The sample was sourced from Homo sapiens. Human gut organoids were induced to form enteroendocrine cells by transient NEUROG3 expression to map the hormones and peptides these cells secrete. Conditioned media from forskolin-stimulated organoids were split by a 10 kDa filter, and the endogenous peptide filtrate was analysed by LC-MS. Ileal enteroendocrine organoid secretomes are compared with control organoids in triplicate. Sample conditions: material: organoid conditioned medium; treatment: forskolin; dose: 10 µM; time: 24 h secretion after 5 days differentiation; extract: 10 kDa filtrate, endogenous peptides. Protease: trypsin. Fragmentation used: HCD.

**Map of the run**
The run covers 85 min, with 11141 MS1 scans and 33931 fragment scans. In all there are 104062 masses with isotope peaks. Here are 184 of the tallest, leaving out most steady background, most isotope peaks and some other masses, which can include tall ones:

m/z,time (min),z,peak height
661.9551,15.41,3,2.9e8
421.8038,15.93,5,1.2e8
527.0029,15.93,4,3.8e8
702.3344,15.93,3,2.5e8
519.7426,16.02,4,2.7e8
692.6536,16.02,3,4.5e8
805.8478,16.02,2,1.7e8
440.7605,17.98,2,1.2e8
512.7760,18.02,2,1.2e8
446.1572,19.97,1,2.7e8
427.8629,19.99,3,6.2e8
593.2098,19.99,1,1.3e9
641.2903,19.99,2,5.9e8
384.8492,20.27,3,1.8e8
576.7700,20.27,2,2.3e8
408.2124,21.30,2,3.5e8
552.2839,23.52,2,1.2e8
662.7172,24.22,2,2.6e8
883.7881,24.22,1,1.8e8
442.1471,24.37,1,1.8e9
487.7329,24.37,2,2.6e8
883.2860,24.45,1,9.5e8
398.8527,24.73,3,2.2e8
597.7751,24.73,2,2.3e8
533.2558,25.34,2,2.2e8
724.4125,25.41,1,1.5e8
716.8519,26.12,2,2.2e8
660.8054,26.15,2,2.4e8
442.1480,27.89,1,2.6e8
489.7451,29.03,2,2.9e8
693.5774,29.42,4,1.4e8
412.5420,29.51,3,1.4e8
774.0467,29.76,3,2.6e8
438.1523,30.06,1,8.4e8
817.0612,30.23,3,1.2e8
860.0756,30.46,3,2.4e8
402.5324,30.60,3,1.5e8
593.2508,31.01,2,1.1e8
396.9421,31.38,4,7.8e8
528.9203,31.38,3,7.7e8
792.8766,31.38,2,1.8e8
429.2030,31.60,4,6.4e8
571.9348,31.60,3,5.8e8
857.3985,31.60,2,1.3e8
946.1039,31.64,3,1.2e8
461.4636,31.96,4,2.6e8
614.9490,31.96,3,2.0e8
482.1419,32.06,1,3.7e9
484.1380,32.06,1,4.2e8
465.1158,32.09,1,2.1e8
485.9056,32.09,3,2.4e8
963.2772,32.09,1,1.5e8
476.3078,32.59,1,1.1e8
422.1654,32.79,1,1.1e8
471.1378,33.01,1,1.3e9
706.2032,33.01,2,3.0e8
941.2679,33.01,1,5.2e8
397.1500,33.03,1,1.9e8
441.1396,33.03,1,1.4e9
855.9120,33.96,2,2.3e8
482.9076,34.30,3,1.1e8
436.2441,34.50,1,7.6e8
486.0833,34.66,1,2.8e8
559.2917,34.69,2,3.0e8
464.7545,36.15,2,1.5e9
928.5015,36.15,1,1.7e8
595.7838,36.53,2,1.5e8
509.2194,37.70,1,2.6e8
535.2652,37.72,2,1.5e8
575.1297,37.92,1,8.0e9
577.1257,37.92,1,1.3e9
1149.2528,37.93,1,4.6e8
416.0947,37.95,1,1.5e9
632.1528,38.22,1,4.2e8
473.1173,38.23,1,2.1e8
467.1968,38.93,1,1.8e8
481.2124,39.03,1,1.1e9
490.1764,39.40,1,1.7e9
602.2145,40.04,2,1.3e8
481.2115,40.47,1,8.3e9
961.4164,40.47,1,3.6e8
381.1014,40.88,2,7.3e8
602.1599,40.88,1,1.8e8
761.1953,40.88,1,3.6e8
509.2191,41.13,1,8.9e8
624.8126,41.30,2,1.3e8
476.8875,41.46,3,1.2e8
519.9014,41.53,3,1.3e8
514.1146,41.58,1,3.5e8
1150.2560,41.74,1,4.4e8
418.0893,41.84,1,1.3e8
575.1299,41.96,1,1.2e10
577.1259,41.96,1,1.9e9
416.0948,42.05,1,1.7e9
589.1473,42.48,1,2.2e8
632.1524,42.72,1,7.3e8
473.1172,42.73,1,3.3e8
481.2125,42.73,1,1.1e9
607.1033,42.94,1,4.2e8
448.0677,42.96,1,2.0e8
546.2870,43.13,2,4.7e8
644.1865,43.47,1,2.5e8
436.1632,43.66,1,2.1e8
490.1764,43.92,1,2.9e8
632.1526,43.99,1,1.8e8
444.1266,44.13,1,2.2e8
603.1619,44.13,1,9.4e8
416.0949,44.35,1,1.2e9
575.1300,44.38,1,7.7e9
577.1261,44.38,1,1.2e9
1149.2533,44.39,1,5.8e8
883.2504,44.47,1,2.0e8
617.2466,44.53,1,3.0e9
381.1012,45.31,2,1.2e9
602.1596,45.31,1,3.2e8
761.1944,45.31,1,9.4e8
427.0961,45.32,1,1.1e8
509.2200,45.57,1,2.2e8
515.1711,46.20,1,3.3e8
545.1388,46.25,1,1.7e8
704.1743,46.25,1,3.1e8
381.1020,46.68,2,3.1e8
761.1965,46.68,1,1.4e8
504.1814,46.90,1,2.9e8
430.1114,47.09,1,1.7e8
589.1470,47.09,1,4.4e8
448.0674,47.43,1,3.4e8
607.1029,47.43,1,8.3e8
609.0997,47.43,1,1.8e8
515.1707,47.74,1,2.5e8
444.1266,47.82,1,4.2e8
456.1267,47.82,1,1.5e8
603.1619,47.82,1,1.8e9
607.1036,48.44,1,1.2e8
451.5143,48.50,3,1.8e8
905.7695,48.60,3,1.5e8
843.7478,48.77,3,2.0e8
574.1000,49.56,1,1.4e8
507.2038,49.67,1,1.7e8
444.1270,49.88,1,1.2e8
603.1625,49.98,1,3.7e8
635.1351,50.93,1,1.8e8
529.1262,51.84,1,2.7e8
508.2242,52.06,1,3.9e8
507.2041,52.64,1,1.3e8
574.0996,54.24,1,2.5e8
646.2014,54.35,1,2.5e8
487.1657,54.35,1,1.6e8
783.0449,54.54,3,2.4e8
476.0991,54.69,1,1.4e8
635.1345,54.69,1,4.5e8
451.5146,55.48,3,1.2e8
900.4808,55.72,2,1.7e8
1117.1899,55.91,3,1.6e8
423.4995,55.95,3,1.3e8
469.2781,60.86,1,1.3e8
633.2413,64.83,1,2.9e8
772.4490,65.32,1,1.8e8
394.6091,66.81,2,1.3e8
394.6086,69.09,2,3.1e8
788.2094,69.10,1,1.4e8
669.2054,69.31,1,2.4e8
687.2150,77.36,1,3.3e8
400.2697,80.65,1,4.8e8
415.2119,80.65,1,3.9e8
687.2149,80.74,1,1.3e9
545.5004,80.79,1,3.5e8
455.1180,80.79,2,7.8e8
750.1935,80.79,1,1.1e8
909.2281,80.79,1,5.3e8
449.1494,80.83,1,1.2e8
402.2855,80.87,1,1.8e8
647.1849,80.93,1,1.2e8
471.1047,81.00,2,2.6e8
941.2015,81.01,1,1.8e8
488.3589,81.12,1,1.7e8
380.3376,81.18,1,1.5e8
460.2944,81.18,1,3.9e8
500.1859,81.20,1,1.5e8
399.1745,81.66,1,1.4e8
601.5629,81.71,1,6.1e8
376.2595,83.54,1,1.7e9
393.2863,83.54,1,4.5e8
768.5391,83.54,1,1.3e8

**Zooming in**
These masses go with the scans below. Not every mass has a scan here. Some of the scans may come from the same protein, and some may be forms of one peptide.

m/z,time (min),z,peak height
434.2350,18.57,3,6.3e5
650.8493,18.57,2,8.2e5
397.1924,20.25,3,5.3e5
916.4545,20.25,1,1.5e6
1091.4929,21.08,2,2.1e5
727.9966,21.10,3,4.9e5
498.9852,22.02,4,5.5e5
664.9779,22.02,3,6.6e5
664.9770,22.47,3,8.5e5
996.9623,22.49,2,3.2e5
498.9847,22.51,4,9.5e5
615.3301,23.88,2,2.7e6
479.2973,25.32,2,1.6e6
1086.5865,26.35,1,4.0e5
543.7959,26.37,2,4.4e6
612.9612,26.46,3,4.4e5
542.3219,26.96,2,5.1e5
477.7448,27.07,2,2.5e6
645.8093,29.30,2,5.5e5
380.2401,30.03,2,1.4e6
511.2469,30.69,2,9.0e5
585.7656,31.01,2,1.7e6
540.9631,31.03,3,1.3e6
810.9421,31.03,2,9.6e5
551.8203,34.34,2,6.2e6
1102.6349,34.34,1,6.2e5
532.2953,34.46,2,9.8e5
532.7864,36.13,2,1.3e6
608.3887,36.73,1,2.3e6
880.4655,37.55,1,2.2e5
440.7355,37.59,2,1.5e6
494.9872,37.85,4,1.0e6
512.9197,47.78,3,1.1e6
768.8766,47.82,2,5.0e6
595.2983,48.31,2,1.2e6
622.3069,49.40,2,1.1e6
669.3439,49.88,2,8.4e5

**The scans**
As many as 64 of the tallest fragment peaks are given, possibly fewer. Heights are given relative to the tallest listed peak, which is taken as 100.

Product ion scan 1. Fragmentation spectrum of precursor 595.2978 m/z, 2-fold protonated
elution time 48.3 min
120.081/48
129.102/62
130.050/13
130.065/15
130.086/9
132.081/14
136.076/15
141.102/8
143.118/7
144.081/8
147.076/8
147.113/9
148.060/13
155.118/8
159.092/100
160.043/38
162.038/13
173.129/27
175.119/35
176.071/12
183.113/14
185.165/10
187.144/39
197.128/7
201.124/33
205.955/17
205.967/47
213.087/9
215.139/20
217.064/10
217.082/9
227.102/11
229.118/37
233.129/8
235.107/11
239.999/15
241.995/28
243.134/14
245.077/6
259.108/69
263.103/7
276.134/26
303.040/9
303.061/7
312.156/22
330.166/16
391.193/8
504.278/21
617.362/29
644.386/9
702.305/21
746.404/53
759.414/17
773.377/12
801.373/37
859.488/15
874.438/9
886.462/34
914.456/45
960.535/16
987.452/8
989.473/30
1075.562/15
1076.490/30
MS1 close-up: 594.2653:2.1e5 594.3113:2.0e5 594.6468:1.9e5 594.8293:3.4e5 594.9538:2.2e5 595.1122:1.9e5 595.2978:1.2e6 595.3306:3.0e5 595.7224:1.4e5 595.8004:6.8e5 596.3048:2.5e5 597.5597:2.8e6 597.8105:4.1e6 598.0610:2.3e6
Annotated peaks:
159.092,imm W
914.456,b8
801.373,b7
886.462,a8
201.124,b2
1076.490,y9
989.473,y8
173.129,a2
276.134,y2
702.305,b6
759.414,y6
183.113,b2-H2O
773.377,a7
644.386,y5
874.438,y7
Likeliest peptide: LSDDDRVIWA
Reliability: very high, 99%

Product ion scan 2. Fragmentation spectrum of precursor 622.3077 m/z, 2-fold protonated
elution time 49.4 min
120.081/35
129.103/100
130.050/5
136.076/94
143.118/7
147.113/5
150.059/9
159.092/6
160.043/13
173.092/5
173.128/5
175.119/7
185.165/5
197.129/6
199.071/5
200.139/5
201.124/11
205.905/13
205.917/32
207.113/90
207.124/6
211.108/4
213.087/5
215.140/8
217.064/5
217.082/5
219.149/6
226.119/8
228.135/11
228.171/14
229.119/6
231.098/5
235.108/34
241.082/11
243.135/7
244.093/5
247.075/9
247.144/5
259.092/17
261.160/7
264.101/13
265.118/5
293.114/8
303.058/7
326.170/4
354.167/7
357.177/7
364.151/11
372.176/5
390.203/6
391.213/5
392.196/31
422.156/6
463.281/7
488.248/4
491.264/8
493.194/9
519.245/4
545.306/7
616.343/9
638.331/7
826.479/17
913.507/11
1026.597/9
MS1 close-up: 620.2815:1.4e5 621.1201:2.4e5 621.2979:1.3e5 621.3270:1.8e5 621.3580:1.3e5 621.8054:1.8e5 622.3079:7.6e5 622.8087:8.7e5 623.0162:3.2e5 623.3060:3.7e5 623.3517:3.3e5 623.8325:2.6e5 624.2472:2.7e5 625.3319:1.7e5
Annotated peaks:
136.076,imm Y
207.113,a2
120.081,imm F
235.108,b2
392.196,y3
259.092,int. EE
228.171,int. VK
264.101,y2
364.151,b3
241.082,int. EE-H2O
493.194,b4
247.075,y2-NH3
150.059,y1
215.140,int. EI-CO
293.114,int. YE
491.264,y4
638.331,y5
243.135,int. EI
354.167,int. EEI-H2O
261.160,int. IF
422.156,int. YEE
390.203,int. EIF
219.149,int. FV-CO
372.176,int. EEI
231.098,int. EE-CO
247.144,int. FV
265.118,int. YE-CO
519.245,int. EEIF
Likeliest peptide: AYEEIFVKNM
Reliability: very high, 99%

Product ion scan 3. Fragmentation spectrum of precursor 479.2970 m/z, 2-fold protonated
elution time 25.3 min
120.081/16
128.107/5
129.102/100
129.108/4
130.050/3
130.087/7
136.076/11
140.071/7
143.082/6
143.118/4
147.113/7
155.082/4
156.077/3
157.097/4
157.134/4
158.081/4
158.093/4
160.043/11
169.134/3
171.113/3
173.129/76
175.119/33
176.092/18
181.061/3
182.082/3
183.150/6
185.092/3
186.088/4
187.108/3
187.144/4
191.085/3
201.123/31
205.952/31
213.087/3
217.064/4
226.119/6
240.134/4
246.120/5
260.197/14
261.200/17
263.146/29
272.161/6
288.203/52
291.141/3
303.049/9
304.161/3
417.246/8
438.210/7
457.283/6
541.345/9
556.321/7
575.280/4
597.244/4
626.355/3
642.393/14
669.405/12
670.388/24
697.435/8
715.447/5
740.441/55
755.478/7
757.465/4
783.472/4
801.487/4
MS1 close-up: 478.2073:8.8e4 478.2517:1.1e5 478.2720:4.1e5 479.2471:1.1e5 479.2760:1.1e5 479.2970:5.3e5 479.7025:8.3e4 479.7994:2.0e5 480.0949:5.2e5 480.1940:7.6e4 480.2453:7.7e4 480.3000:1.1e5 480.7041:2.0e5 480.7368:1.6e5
Annotated peaks:
173.129,a2
740.441,y6-NH3
288.203,y2
175.119,y1
201.123,b2
670.388,b6
642.393,a6
669.405,y5-NH3
541.345,b5
417.246,y3
755.478,a7
556.321,y4-NH3
272.161,b3
158.093,y1-NH3
143.118,int. VA-CO
783.472,b7
757.465,y6
171.113,int. VA
Likeliest peptide: TVALREIR
Reliability: high, 95%

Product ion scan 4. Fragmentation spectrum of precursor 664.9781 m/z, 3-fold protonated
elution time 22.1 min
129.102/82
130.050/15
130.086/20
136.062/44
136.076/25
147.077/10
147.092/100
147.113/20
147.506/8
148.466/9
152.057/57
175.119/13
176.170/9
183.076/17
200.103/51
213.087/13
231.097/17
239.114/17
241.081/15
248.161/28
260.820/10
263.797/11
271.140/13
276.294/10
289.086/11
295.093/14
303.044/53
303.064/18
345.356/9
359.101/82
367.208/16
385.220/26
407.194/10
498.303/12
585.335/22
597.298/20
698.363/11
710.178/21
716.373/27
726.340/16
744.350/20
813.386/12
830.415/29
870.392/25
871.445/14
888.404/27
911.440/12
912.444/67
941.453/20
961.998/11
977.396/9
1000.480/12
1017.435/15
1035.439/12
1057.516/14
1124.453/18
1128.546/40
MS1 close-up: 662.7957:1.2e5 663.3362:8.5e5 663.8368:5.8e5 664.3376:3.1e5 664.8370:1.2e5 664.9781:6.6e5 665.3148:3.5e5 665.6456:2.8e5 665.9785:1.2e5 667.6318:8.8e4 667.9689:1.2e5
Annotated peaks:
129.102,y1-H2O
830.415,y7
248.161,y2
716.373,y6
888.404,b8
385.220,y3
870.392,b8-H2O
585.335,y5
147.113,y1
941.453,y8-NH3
744.350,b6
130.086,y1-NH3
597.298,b5-H2O
231.097,a2
367.208,y3-H2O
726.340,b6-H2O
241.081,b2-H2O
1017.435,b9-H2O
498.303,y4
1035.439,b9
698.363,y6-H2O
407.194,b7-H2O²⁺
Likeliest peptide: EESRLESGM[Oxidation]QNMSIHTK
Reliability: very high, 99%

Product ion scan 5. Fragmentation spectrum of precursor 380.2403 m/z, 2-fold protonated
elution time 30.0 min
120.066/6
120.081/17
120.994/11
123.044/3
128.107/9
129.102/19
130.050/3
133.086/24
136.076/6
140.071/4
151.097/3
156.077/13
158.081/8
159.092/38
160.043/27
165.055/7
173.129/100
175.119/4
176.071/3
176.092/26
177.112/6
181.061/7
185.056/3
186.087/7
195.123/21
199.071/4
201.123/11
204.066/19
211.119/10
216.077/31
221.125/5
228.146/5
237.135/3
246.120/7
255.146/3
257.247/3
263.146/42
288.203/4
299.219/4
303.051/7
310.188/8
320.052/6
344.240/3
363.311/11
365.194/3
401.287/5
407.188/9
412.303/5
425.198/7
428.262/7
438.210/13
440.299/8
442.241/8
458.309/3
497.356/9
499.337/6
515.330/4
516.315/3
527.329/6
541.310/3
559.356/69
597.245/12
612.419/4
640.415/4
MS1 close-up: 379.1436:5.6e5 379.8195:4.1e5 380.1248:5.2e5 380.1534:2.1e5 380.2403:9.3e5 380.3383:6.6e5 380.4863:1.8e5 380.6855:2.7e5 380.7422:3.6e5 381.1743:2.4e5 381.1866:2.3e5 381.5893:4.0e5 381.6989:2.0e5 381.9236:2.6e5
Annotated peaks:
173.129,a2
559.356,y5
201.123,b2
440.299,int. IARV
428.262,b4
120.066,y1
527.329,b5
499.337,a5
612.419,a6
640.415,b6
Likeliest peptide: SIARVLT
Reliability: high, 85%

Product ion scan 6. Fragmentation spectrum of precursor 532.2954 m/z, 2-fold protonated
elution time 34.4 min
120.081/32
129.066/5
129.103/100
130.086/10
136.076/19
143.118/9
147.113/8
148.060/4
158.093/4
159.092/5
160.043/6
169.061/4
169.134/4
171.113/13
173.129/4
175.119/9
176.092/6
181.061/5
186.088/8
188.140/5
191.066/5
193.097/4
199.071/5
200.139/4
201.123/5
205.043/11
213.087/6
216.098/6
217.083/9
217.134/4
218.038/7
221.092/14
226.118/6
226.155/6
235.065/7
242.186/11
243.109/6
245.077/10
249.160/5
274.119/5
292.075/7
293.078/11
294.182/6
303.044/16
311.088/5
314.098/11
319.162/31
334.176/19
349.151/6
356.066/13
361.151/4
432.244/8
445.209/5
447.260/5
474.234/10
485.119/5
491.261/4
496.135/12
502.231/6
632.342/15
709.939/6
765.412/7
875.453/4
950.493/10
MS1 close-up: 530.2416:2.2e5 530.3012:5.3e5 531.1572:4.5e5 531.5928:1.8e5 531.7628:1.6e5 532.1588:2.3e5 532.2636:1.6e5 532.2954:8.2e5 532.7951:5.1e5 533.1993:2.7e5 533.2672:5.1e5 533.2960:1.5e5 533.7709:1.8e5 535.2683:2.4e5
Annotated peaks:
319.162,y3
136.076,imm Y
334.176,int. GYL
632.342,b6
171.113,b2
950.493,y9
143.118,a2
432.244,y4
765.412,y7
243.109,int. GQG
502.231,b5-NH3
349.151,int. QGY
447.260,int. GYLI
191.066,y2
875.453,y8-H2O
Likeliest peptide: IGQGYLIKDG
Reliability: very high, 99%

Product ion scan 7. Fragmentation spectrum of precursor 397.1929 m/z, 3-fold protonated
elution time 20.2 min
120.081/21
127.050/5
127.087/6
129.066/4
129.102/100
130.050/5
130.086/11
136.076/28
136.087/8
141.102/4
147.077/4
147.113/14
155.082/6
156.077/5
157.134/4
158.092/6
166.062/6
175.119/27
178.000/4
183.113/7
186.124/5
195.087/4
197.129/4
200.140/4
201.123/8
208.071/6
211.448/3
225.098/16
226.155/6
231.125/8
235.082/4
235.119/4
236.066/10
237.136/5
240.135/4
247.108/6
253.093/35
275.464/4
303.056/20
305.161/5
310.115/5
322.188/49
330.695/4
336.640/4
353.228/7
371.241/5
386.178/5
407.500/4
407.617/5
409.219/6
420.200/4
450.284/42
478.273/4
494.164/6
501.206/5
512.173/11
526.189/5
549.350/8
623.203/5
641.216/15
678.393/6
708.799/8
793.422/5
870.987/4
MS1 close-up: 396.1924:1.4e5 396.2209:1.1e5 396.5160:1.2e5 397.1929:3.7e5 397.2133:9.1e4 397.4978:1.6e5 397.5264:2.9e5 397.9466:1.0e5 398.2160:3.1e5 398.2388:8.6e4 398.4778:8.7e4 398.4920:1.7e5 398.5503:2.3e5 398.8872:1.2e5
Annotated peaks:
322.188,y2
450.284,y3
253.093,b2
175.119,y1
120.081,imm F
225.098,a2
641.216,b6
512.173,b5
549.350,y4
494.164,b5-H2O
678.393,y5
158.092,y1-NH3
305.161,y2-NH3
623.203,b6-H2O
793.422,y6
127.050,b2²⁺
310.115,b3
235.082,b2-H2O
330.695,y5-H2O²⁺
195.087,int. HG
Likeliest peptide: DHGSDEVKFR
Reliability: very high, 99%

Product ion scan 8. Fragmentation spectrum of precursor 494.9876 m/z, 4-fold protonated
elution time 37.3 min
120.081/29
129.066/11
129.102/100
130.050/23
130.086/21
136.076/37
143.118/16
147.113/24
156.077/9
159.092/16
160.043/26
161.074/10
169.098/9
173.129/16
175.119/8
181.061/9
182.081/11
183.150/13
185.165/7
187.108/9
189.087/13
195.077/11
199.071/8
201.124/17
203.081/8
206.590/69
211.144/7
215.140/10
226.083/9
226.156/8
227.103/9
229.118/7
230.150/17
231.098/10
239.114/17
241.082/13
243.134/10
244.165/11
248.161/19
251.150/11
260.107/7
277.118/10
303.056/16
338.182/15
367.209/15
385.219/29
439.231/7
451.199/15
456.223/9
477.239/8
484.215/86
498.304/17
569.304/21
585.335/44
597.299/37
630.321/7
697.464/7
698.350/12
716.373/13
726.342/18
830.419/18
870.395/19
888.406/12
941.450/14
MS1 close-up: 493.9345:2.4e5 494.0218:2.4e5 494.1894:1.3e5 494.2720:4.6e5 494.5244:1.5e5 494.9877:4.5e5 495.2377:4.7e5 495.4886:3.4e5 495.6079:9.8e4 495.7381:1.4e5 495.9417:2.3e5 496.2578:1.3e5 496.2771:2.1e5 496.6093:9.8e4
Relative to scan 4, this peptide measures about 15.99 Da lighter. The peaks in common include that scan's b8, y1, y2, y3, y4, y5, y6 and y7.
Annotated peaks:
129.102,y1-H2O
484.215,b4-H2O
585.335,y5
597.299,b5-H2O
385.219,y3
147.113,y1
130.086,y1-NH3
870.395,b8-H2O
248.161,y2
726.342,b6-H2O
830.419,y7
230.150,y2-H2O
498.304,y4
367.209,y3-H2O
338.182,int. SIH
941.450,y8-NH3
241.082,b2-H2O
716.373,y6
888.406,b8
231.098,a2
439.231,int. SIHT
Likeliest peptide: EESRLESGMQNMSIHTK
Reliability: very high, 99%

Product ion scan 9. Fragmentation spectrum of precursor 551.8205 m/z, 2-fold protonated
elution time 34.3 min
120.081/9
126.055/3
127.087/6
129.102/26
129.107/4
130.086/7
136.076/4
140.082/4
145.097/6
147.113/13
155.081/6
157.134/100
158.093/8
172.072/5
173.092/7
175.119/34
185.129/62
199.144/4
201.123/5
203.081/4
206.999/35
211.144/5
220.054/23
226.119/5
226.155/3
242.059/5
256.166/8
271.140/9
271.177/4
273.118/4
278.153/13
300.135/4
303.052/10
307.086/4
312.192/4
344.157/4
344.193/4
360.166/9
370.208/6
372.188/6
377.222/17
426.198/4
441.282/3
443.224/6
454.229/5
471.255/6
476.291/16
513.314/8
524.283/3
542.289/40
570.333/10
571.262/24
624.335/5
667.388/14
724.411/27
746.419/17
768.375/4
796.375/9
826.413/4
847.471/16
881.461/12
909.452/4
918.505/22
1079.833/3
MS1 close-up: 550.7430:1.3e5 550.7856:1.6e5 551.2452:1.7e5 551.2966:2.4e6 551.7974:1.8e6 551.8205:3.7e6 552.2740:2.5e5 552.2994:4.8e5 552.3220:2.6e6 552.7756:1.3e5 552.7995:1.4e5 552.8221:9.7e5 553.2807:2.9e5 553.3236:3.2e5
Annotated peaks:
157.134,a2
185.129,b2
129.102,y1-H2O
918.505,y9
377.222,y3
746.419,y7
847.471,y8
476.291,y4
147.113,y1
278.153,y2
271.140,int. GNV
256.166,b3
130.086,y1-NH3
370.208,int. GNVV
372.188,int. TGNV
273.118,int. TGN
344.157,int. ATGN
Likeliest peptide: ALATGNVVVMK
Reliability: very high, 99%

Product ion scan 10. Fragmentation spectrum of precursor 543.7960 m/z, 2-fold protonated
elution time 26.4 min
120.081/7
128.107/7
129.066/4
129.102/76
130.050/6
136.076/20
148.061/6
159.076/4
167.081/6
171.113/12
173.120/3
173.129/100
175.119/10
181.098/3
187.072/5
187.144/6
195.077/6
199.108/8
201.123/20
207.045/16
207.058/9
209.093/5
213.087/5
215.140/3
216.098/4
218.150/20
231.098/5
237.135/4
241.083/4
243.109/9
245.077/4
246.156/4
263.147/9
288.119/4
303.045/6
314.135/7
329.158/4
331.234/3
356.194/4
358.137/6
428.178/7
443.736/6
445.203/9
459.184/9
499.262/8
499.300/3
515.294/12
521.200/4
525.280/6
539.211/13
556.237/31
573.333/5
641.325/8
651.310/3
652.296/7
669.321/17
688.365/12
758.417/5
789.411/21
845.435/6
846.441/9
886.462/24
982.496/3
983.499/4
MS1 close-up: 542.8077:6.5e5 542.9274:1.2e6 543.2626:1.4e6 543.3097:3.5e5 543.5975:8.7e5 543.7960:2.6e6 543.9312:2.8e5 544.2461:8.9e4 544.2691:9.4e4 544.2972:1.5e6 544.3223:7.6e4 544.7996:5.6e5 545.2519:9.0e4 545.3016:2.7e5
Annotated peaks:
173.129,a2
556.237,int. PTDNQ
886.462,y8
789.411,y7
218.150,y2
201.123,b2
669.321,int. PTDNQI
688.365,y6
459.184,int. TDNQ
314.135,int. PTD
428.178,int. PTDN
358.137,int. DNQ
443.736,y8²⁺
573.333,y5
356.194,int. NQI
331.234,y3
Likeliest peptide: SIPTDNQIKA
Reliability: very high, 99%

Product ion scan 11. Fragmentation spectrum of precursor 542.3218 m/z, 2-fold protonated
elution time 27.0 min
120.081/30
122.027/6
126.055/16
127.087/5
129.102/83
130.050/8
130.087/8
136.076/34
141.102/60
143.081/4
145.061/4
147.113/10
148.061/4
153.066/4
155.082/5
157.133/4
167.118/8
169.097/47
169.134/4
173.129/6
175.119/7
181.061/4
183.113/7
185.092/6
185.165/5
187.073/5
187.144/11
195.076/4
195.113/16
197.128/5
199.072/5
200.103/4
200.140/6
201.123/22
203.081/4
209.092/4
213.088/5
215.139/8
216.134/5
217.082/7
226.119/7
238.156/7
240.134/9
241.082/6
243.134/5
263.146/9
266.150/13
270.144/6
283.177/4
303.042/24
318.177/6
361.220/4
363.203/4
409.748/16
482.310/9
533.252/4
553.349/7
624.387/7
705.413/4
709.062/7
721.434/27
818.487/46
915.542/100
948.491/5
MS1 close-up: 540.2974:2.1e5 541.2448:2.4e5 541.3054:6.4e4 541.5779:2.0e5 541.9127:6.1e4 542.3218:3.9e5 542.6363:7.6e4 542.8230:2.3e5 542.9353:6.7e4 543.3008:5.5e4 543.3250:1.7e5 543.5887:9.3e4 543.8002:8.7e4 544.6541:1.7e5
Annotated peaks:
915.542,y9
141.102,a2
169.097,b2
818.487,y8
721.434,y7
409.748,y8²⁺
195.113,int. PP
266.150,b3
240.134,int. PAA
482.310,y4
167.118,int. PP-CO
553.349,y5
624.387,y6
175.119,y1
238.156,a3
143.081,int. AA
361.220,y7²⁺
363.203,b4
Likeliest peptide: APPPPAAPLPR
Reliability: very high, 99%

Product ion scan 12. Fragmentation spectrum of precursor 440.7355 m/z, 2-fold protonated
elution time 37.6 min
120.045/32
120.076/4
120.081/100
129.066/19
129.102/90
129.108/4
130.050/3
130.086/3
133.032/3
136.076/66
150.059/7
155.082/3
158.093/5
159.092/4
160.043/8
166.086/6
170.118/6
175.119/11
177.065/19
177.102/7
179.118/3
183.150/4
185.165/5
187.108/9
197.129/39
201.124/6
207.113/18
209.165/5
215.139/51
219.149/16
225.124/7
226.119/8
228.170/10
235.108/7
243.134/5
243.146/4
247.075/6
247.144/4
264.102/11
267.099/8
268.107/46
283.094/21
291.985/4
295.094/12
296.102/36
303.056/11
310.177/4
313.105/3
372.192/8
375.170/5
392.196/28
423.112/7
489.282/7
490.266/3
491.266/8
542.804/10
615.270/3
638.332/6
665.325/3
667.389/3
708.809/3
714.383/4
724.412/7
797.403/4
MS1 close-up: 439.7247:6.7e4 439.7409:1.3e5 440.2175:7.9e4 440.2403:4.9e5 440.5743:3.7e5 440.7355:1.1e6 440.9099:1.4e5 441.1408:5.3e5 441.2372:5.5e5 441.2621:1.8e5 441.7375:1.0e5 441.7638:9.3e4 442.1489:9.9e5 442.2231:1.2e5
Against scan 2, the neutral mass is about 363.14 Da lighter. The peaks in common include that scan's y1, y2, y3, y4 and y5.
Annotated peaks:
120.081,imm F
215.139,a2
392.196,y3
264.102,y2
491.266,y4
372.192,b3-H2O
489.282,int. FVKN
150.059,y1
225.124,b2-H2O
638.332,y5
247.075,y2-NH3
375.170,y3-NH3
243.134,b2
714.383,b6-NH3
Likeliest peptide: EIFVKNM
Reliability: high, 85%

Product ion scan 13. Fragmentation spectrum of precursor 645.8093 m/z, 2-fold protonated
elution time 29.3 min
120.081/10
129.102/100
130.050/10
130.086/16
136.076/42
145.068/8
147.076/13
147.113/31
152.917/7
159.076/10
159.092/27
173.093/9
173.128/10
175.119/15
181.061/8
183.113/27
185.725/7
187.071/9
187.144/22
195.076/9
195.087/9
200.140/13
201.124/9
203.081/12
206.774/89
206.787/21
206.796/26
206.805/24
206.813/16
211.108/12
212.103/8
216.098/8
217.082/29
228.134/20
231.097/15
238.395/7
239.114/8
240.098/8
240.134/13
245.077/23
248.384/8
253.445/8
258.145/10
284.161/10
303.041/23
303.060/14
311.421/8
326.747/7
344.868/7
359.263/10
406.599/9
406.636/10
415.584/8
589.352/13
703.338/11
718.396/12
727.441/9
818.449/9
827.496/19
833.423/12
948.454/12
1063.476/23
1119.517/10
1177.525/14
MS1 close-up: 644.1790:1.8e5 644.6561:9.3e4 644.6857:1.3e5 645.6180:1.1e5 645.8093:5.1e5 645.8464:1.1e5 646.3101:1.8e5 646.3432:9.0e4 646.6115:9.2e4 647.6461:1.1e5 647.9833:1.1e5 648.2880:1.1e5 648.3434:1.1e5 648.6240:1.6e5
Annotated peaks:
129.102,y1-H2O
147.113,y1
1063.476,y9
228.134,b2
130.086,y1-NH3
1177.525,y10
589.352,y5
200.140,a2
211.108,b2-NH3
718.396,y6
948.454,y8
833.423,y7
359.263,y3
Likeliest peptide: LNDDDETEVLK
Reliability: very high, 99%

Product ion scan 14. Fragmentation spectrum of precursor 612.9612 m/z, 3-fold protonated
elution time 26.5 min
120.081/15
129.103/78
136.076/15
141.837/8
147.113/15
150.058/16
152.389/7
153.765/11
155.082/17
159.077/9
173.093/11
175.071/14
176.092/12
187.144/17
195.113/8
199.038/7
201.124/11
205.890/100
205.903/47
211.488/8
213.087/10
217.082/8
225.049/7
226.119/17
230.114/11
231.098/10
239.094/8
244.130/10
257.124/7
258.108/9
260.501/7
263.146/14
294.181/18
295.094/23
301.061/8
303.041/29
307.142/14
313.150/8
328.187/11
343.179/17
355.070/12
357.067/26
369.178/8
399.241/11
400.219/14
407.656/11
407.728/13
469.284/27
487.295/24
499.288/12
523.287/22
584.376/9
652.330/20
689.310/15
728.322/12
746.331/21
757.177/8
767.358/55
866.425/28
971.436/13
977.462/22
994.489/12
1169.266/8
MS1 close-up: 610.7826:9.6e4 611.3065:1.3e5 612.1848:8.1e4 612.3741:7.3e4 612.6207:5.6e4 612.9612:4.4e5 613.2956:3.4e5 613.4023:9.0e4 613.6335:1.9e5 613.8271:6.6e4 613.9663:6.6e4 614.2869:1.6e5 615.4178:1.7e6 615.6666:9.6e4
Annotated peaks:
129.103,y1-H2O
767.358,y6
866.425,y7
523.287,y4
977.462,y8-NH3
746.331,b7
652.330,y5
294.181,y2
120.081,imm F
689.310,b6
147.113,y1
175.071,a2
971.436,b9
728.322,b7-H2O
994.489,y8
313.150,b3-H2O
Likeliest peptide: DSKTEQGPQVDETQFK
Reliability: very high, 99%

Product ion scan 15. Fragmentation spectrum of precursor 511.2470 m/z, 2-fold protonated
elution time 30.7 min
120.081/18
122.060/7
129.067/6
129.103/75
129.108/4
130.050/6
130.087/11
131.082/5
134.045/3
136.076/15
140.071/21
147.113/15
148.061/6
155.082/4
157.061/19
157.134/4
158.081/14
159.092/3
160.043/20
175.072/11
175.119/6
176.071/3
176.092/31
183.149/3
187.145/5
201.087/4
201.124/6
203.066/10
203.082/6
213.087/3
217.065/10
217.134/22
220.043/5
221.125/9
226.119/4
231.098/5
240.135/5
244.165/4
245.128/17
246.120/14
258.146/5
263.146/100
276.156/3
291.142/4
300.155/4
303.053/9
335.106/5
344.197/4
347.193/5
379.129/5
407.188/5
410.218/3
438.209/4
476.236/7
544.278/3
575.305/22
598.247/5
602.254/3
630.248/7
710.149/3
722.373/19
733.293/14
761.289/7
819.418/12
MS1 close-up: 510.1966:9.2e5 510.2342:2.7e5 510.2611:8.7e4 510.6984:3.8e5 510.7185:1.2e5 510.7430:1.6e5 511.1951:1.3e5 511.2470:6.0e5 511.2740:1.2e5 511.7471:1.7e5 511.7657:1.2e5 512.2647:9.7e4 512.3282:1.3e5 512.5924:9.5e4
Annotated peaks:
129.103,y1-H2O
575.305,y5
722.373,y6
120.081,imm F
147.113,y1
819.418,y7
130.087,y1-NH3
175.072,a2
203.066,b2
476.236,y4
347.193,y3
258.146,y2-H2O
344.197,int. PFV
300.155,int. VEA
544.278,int. PFVEA
276.156,y2
410.218,y7²⁺
Likeliest peptide: SDPFVEAEK
Reliability: very high, 99%

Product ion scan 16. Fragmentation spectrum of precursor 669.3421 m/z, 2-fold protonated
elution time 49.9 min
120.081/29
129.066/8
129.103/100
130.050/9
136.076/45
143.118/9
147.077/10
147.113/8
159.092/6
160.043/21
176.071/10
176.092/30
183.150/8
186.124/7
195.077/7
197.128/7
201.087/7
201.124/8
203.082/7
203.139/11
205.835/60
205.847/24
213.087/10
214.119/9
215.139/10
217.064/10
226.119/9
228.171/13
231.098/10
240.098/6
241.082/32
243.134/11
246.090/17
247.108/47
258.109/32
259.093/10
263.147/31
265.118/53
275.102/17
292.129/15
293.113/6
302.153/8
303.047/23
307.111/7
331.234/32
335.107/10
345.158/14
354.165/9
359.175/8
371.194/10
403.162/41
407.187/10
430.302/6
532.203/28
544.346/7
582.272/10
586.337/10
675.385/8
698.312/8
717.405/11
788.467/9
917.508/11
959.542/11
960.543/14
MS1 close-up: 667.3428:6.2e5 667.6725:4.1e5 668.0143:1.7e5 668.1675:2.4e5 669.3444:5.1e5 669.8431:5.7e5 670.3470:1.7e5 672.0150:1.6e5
Annotated peaks:
265.118,a2
136.076,imm Y
403.162,b3-H2O
331.234,y3
532.203,b4-H2O
275.102,b2-H2O
345.158,int. MNV
203.139,y2
917.508,y8
371.194,int. QEL
788.467,y7
675.385,y6
359.175,int. LMN
544.346,y5
430.302,y4
293.113,b2
Likeliest peptide: EYQELMNVKLA
Reliability: very high, 99%

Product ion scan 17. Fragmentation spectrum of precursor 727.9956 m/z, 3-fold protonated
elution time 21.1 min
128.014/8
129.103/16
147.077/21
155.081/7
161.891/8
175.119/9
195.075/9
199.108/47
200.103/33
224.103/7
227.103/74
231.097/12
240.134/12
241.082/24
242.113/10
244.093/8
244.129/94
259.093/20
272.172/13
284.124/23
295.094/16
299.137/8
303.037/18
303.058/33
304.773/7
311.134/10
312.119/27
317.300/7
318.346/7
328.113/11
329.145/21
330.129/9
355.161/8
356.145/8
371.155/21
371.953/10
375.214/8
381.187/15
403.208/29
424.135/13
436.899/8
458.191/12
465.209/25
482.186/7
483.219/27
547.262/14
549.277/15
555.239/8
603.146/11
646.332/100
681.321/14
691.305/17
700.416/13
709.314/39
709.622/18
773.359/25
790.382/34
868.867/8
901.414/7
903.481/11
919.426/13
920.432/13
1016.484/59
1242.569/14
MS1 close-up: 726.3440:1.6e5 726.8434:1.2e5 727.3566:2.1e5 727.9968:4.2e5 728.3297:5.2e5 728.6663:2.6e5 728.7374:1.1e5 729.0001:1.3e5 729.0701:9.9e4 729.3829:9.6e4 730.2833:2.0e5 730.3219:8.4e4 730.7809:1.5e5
Annotated peaks:
646.332,y6
244.129,y2
227.103,y2-NH3
1016.484,y10
790.382,y8
200.103,int. AQ
403.208,int. PPAH
483.219,int. PGSGPS
312.119,b3-H2O
773.359,y8-NH3
241.082,b2-H2O
284.124,int. PEG
329.145,int. EAQ
371.155,int. PEGS
147.077,y1
259.093,b2
381.187,y3
549.277,y5
1242.569,y12
920.432,y9+i
919.426,y9
231.097,a2
458.191,b4
242.113,int. PGS
311.134,int. EAQ-H2O
330.129,b3
555.239,b5
356.145,int. EPE
299.137,int. PGSG
901.414,y9-H2O
155.081,int. PG
224.103,int. PGS-H2O
Likeliest peptide: EEAQPGSGPSPEPEGSPPAHPQ
Reliability: very high, 99%

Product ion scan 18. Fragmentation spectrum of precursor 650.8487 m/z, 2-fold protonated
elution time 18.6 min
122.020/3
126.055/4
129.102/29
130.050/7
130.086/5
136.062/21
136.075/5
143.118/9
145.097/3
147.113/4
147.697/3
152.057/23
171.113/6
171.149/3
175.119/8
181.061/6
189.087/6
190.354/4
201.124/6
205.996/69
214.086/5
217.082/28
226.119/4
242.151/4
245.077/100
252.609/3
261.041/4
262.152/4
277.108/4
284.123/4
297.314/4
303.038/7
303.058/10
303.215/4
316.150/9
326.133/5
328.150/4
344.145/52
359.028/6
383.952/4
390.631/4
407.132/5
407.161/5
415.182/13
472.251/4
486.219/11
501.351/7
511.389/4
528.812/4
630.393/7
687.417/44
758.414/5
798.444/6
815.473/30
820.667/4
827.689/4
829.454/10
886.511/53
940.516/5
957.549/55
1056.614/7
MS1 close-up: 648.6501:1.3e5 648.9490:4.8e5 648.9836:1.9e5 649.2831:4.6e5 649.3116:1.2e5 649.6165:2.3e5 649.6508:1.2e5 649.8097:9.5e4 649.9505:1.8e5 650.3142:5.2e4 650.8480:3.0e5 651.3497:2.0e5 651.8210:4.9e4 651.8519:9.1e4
Annotated peaks:
245.077,b2
957.549,y9
886.511,y8
344.145,b3
687.417,y6
815.473,y7
129.102,y1-H2O
217.082,a2
415.182,b4
486.219,b5
316.150,a3
143.118,int. VA-CO
501.351,y4
1056.614,y10
630.393,y5
171.113,int. VA
798.444,y7-NH3
326.133,b3-H2O
940.516,y9-NH3
130.086,y1-NH3
528.812,y10²⁺
242.151,int. VAA
147.113,y1
303.215,y2
Likeliest peptide: DEVAAQGEVVRK
Reliability: very high, 99%

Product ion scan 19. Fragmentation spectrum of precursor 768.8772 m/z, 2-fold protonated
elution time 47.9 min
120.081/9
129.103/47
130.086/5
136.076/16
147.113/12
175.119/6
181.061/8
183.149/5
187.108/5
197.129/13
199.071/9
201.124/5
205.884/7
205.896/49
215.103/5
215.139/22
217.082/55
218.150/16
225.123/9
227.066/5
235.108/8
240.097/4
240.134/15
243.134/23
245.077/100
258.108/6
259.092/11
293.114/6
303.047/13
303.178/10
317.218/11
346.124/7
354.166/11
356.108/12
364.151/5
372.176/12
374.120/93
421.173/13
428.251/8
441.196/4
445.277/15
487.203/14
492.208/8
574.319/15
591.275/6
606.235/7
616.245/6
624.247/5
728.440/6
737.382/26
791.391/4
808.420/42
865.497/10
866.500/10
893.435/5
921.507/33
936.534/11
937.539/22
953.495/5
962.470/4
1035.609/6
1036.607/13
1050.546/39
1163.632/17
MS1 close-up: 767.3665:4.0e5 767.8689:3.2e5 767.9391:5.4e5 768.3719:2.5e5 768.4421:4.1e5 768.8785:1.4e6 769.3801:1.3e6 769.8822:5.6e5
Annotated peaks:
245.077,b2
374.120,b3
217.082,a2
129.103,y1-H2O
808.420,y7
1050.546,y9
921.507,y8
737.382,y6
243.134,int. EI
215.139,int. EI-CO
1163.632,y10
218.150,y2
136.076,imm Y
445.277,y4
574.319,y5
487.203,b4
421.173,int. YEQ
147.113,y1
356.108,b3-H2O
372.176,int. EEI
259.092,int. EE
317.218,y3
354.166,int. EEI-H2O
225.123,int. EI-H2O
235.108,int. AY
492.208,int. AYEQ
428.251,y4-NH3
346.124,a3
258.108,int. EQ
293.114,int. YE
616.245,b5
201.124,y2-NH3
364.151,int. AYE
227.066,b2-H2O
130.086,y1-NH3
791.391,y7-NH3
240.097,int. EQ-H2O
Likeliest peptide: DEEIELAYEQVAK
Reliability: very high, 99%

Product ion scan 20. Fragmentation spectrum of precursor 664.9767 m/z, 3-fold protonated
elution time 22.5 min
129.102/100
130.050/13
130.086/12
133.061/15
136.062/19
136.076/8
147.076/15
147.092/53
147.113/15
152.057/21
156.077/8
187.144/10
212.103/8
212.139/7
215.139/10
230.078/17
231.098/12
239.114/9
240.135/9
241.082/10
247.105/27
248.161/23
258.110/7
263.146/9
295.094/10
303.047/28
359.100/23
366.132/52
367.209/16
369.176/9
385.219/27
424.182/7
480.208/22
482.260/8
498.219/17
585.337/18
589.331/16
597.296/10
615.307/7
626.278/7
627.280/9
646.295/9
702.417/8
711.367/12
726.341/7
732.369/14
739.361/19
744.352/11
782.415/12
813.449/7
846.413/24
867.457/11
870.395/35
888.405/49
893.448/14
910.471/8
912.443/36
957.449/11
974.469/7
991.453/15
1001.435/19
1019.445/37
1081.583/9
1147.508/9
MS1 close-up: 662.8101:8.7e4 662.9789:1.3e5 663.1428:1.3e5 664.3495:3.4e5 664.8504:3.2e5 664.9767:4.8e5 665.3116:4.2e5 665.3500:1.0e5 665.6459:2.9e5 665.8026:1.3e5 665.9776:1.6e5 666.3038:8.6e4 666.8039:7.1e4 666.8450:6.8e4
Same precursor as scan 4 and at about the same time. A modification may sit on another residue here, which would move the fragments between the two sites. Shared peaks include scan 4's b6, b8, y1, y2, y3 and y5.
Annotated peaks:
129.102,y1-H2O
888.405,b8
1019.445,b9
870.395,b8-H2O
385.219,y3
846.413,y7
248.161,y2
1001.435,b9-H2O
585.337,y5
367.209,y3-H2O
991.453,a9
147.113,y1
732.369,y6
782.415,y7-CH4SO
231.098,a2
130.086,y1-NH3
744.352,b6
957.449,y8-NH3
241.082,b2-H2O
597.296,b5-H2O
1147.508,b10
910.471,y8-CH4SO
974.469,y8
615.307,b5
726.341,b6-H2O
Likeliest peptide: EESRLESGMQNM[Oxidation]SIHTK
Reliability: very high, 99%

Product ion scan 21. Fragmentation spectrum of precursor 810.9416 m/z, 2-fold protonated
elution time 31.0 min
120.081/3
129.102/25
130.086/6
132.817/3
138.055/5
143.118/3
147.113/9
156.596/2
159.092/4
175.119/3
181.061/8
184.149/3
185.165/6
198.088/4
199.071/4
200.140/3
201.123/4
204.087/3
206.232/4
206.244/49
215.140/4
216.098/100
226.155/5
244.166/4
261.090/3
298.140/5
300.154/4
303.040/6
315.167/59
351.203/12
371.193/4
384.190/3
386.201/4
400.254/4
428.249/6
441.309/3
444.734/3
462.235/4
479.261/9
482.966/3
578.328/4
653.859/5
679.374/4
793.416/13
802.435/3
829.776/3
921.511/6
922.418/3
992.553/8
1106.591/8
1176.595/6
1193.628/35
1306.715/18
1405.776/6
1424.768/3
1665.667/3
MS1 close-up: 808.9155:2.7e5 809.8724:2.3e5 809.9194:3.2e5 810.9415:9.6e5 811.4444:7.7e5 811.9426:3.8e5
Annotated peaks:
216.098,b2
315.167,b3
1193.628,y11
129.102,y1-H2O
1306.715,y12
793.416,y7
351.203,y3
479.261,y4
147.113,y1
1106.591,y10
992.553,y9
921.511,y8
1405.776,y13
1176.595,y11-NH3
428.249,b4
130.086,y1-NH3
298.140,b3-NH3
653.859,y12²⁺
199.071,b2-NH3
201.123,int. IS
198.088,b2-H2O
578.328,y5
386.201,int. ISNA
679.374,y6
400.254,a4
462.235,y4-NH3
802.435,p-NH3²⁺
200.140,int. AK
120.081,imm F
Likeliest peptide: SQVISNAKNTVQGFK
Reliability: very high, 99%

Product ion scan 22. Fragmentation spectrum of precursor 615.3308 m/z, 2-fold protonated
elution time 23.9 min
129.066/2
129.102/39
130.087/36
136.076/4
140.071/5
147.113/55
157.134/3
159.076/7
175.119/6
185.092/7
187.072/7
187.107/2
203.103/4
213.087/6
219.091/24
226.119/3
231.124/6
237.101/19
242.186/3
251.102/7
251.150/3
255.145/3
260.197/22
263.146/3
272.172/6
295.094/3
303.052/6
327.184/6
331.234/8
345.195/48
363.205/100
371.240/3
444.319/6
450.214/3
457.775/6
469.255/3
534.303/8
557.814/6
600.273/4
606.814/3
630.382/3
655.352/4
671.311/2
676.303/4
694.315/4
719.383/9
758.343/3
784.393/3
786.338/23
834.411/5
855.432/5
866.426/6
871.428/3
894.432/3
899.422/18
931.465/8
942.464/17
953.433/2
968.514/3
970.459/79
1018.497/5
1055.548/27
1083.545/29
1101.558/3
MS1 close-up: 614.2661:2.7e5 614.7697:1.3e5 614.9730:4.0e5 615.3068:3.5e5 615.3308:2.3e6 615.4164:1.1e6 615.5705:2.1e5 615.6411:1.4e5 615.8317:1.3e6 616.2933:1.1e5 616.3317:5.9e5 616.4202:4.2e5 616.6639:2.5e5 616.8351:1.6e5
Annotated peaks:
970.459,b9
147.113,y1
129.102,y1-H2O
130.087,y1-NH3
1083.545,b10
1055.548,a10
786.338,b7
260.197,y2
899.422,b8
942.464,a9
331.234,y3
159.076,a2
187.072,b2
457.775,y8²⁺
444.319,y4
557.814,y10²⁺
600.273,b5
242.186,y2-H2O
758.343,a7
450.214,b8²⁺
606.814,p-NH3²⁺
871.428,a8
630.382,y6
953.433,b9-NH3
Likeliest peptide: DAEQRGELAIK
Reliability: low, 50%
Also possible: DAEQRGELALK (low, 50%)

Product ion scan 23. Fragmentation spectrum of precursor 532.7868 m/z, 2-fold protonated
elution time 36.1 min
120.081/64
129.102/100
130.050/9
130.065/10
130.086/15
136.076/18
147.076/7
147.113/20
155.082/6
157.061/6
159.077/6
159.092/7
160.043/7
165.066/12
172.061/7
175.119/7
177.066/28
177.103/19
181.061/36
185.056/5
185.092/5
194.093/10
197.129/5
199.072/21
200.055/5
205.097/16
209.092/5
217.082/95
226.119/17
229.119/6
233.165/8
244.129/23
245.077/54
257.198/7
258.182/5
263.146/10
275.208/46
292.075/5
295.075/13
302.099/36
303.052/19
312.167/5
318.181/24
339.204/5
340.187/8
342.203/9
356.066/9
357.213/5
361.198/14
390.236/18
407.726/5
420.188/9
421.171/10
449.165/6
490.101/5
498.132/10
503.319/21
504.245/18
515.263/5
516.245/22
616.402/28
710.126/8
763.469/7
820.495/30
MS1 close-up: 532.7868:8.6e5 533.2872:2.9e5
Annotated peaks:
129.102,y1-H2O
217.082,a2
120.081,imm F
245.077,b2
275.208,y2
302.099,b3
820.495,y7
616.402,y5
318.181,int. GFL
244.129,int. DK
503.319,y4
147.113,y1
177.103,int. GF-CO
390.236,y3
205.097,int. GF
130.086,y1-NH3
421.171,a4
342.203,int. LLD
763.469,y6
257.198,y2-H2O
449.165,b4
229.119,int. LD
258.182,y2-NH3
357.213,int. LDK
Likeliest peptide: DEGFLLDKK
Reliability: very high, 99%

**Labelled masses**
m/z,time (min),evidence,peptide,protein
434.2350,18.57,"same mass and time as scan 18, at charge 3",DEVAAQGEVVRK,EPRS1
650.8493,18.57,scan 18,DEVAAQGEVVRK,EPRS1
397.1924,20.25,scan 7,DHGSDEVKFR,CCT2
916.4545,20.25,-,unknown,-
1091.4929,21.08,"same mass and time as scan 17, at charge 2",EEAQPGSGPSPEPEGSPPAHPQ,MYH14
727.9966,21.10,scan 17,EEAQPGSGPSPEPEGSPPAHPQ,MYH14
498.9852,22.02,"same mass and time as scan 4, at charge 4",EESRLESGM[Oxidation]QNMSIHTK,KRT8 (or a close relative)
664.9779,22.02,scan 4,EESRLESGM[Oxidation]QNMSIHTK,KRT8 (or a close relative)
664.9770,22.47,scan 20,EESRLESGMQNM[Oxidation]SIHTK,KRT8 (or a close relative)
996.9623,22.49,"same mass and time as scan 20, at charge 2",EESRLESGMQNM[Oxidation]SIHTK,KRT8 (or a close relative)
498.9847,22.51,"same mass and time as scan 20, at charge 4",EESRLESGMQNM[Oxidation]SIHTK,KRT8 (or a close relative)
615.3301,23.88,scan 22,DAEQRGELAIK (I or L uncertain),KRT8 (or a close relative)
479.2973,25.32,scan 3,TVALREIR,H3-3A (or a close relative)
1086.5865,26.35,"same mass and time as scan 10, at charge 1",SIPTDNQIKA,NQO1
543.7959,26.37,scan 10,SIPTDNQIKA,NQO1
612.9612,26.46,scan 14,DSKTEQGPQVDETQFK,ALDH2
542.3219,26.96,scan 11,APPPPAAPLPR,SORT1
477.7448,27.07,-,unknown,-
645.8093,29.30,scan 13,LNDDDETEVLK,XRCC5
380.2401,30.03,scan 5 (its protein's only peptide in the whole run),SIARVLT,RPL35 (rests on one peptide)
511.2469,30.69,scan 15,SDPFVEAEK,HSPA4
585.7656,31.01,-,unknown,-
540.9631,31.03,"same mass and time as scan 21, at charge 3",SQVISNAKNTVQGFK,HSPA4
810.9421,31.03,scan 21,SQVISNAKNTVQGFK,HSPA4
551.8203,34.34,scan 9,ALATGNVVVMK,ALDH2
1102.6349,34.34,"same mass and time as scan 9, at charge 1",ALATGNVVVMK,ALDH2
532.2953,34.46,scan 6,IGQGYLIKDG,RPL3
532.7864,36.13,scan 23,DEGFLLDKK,CCT2
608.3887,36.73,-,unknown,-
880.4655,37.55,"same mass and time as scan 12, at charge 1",EIFVKNM,TFPI
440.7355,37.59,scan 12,EIFVKNM,TFPI
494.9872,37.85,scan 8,EESRLESGMQNMSIHTK,KRT8 (or a close relative)
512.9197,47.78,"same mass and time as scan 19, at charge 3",DEEIELAYEQVAK,CLIC1
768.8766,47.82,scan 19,DEEIELAYEQVAK,CLIC1
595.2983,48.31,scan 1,LSDDDRVIWA,PCSK1
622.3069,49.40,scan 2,AYEEIFVKNM,TFPI
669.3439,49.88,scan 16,EYQELMNVKLA,KRT8 (or a close relative)

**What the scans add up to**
- Scans 2 and 12: 2 peptides of Tissue factor pathway inhibitor (TFPI, P10646). These scans cover residues 295-304 of its 304 residues.
- Scans 4, 8, 16, 20 and 22: 3 peptides of Keratin, type II cytoskeletal 8 (KRT8, P05787). These scans cover residues 337-347, 373-383 and 398-414 of its 483 residues. 2 of the peptides could also come from a close relative.
- Scans 7 and 23: 2 peptides of T-complex protein 1 subunit beta (CCT2, P78371). These scans cover residues 147-156 and 215-223 of its 535 residues.
- Scans 9 and 14: 2 peptides of Aldehyde dehydrogenase, mitochondrial (ALDH2, P05091). These scans cover residues 199-209 and 353-368 of its 517 residues.
- Scans 15 and 21: 2 peptides of Heat shock 70 kDa protein 4 (HSPA4, P34932). These scans cover residues 54-68 and 76-84 of its 840 residues.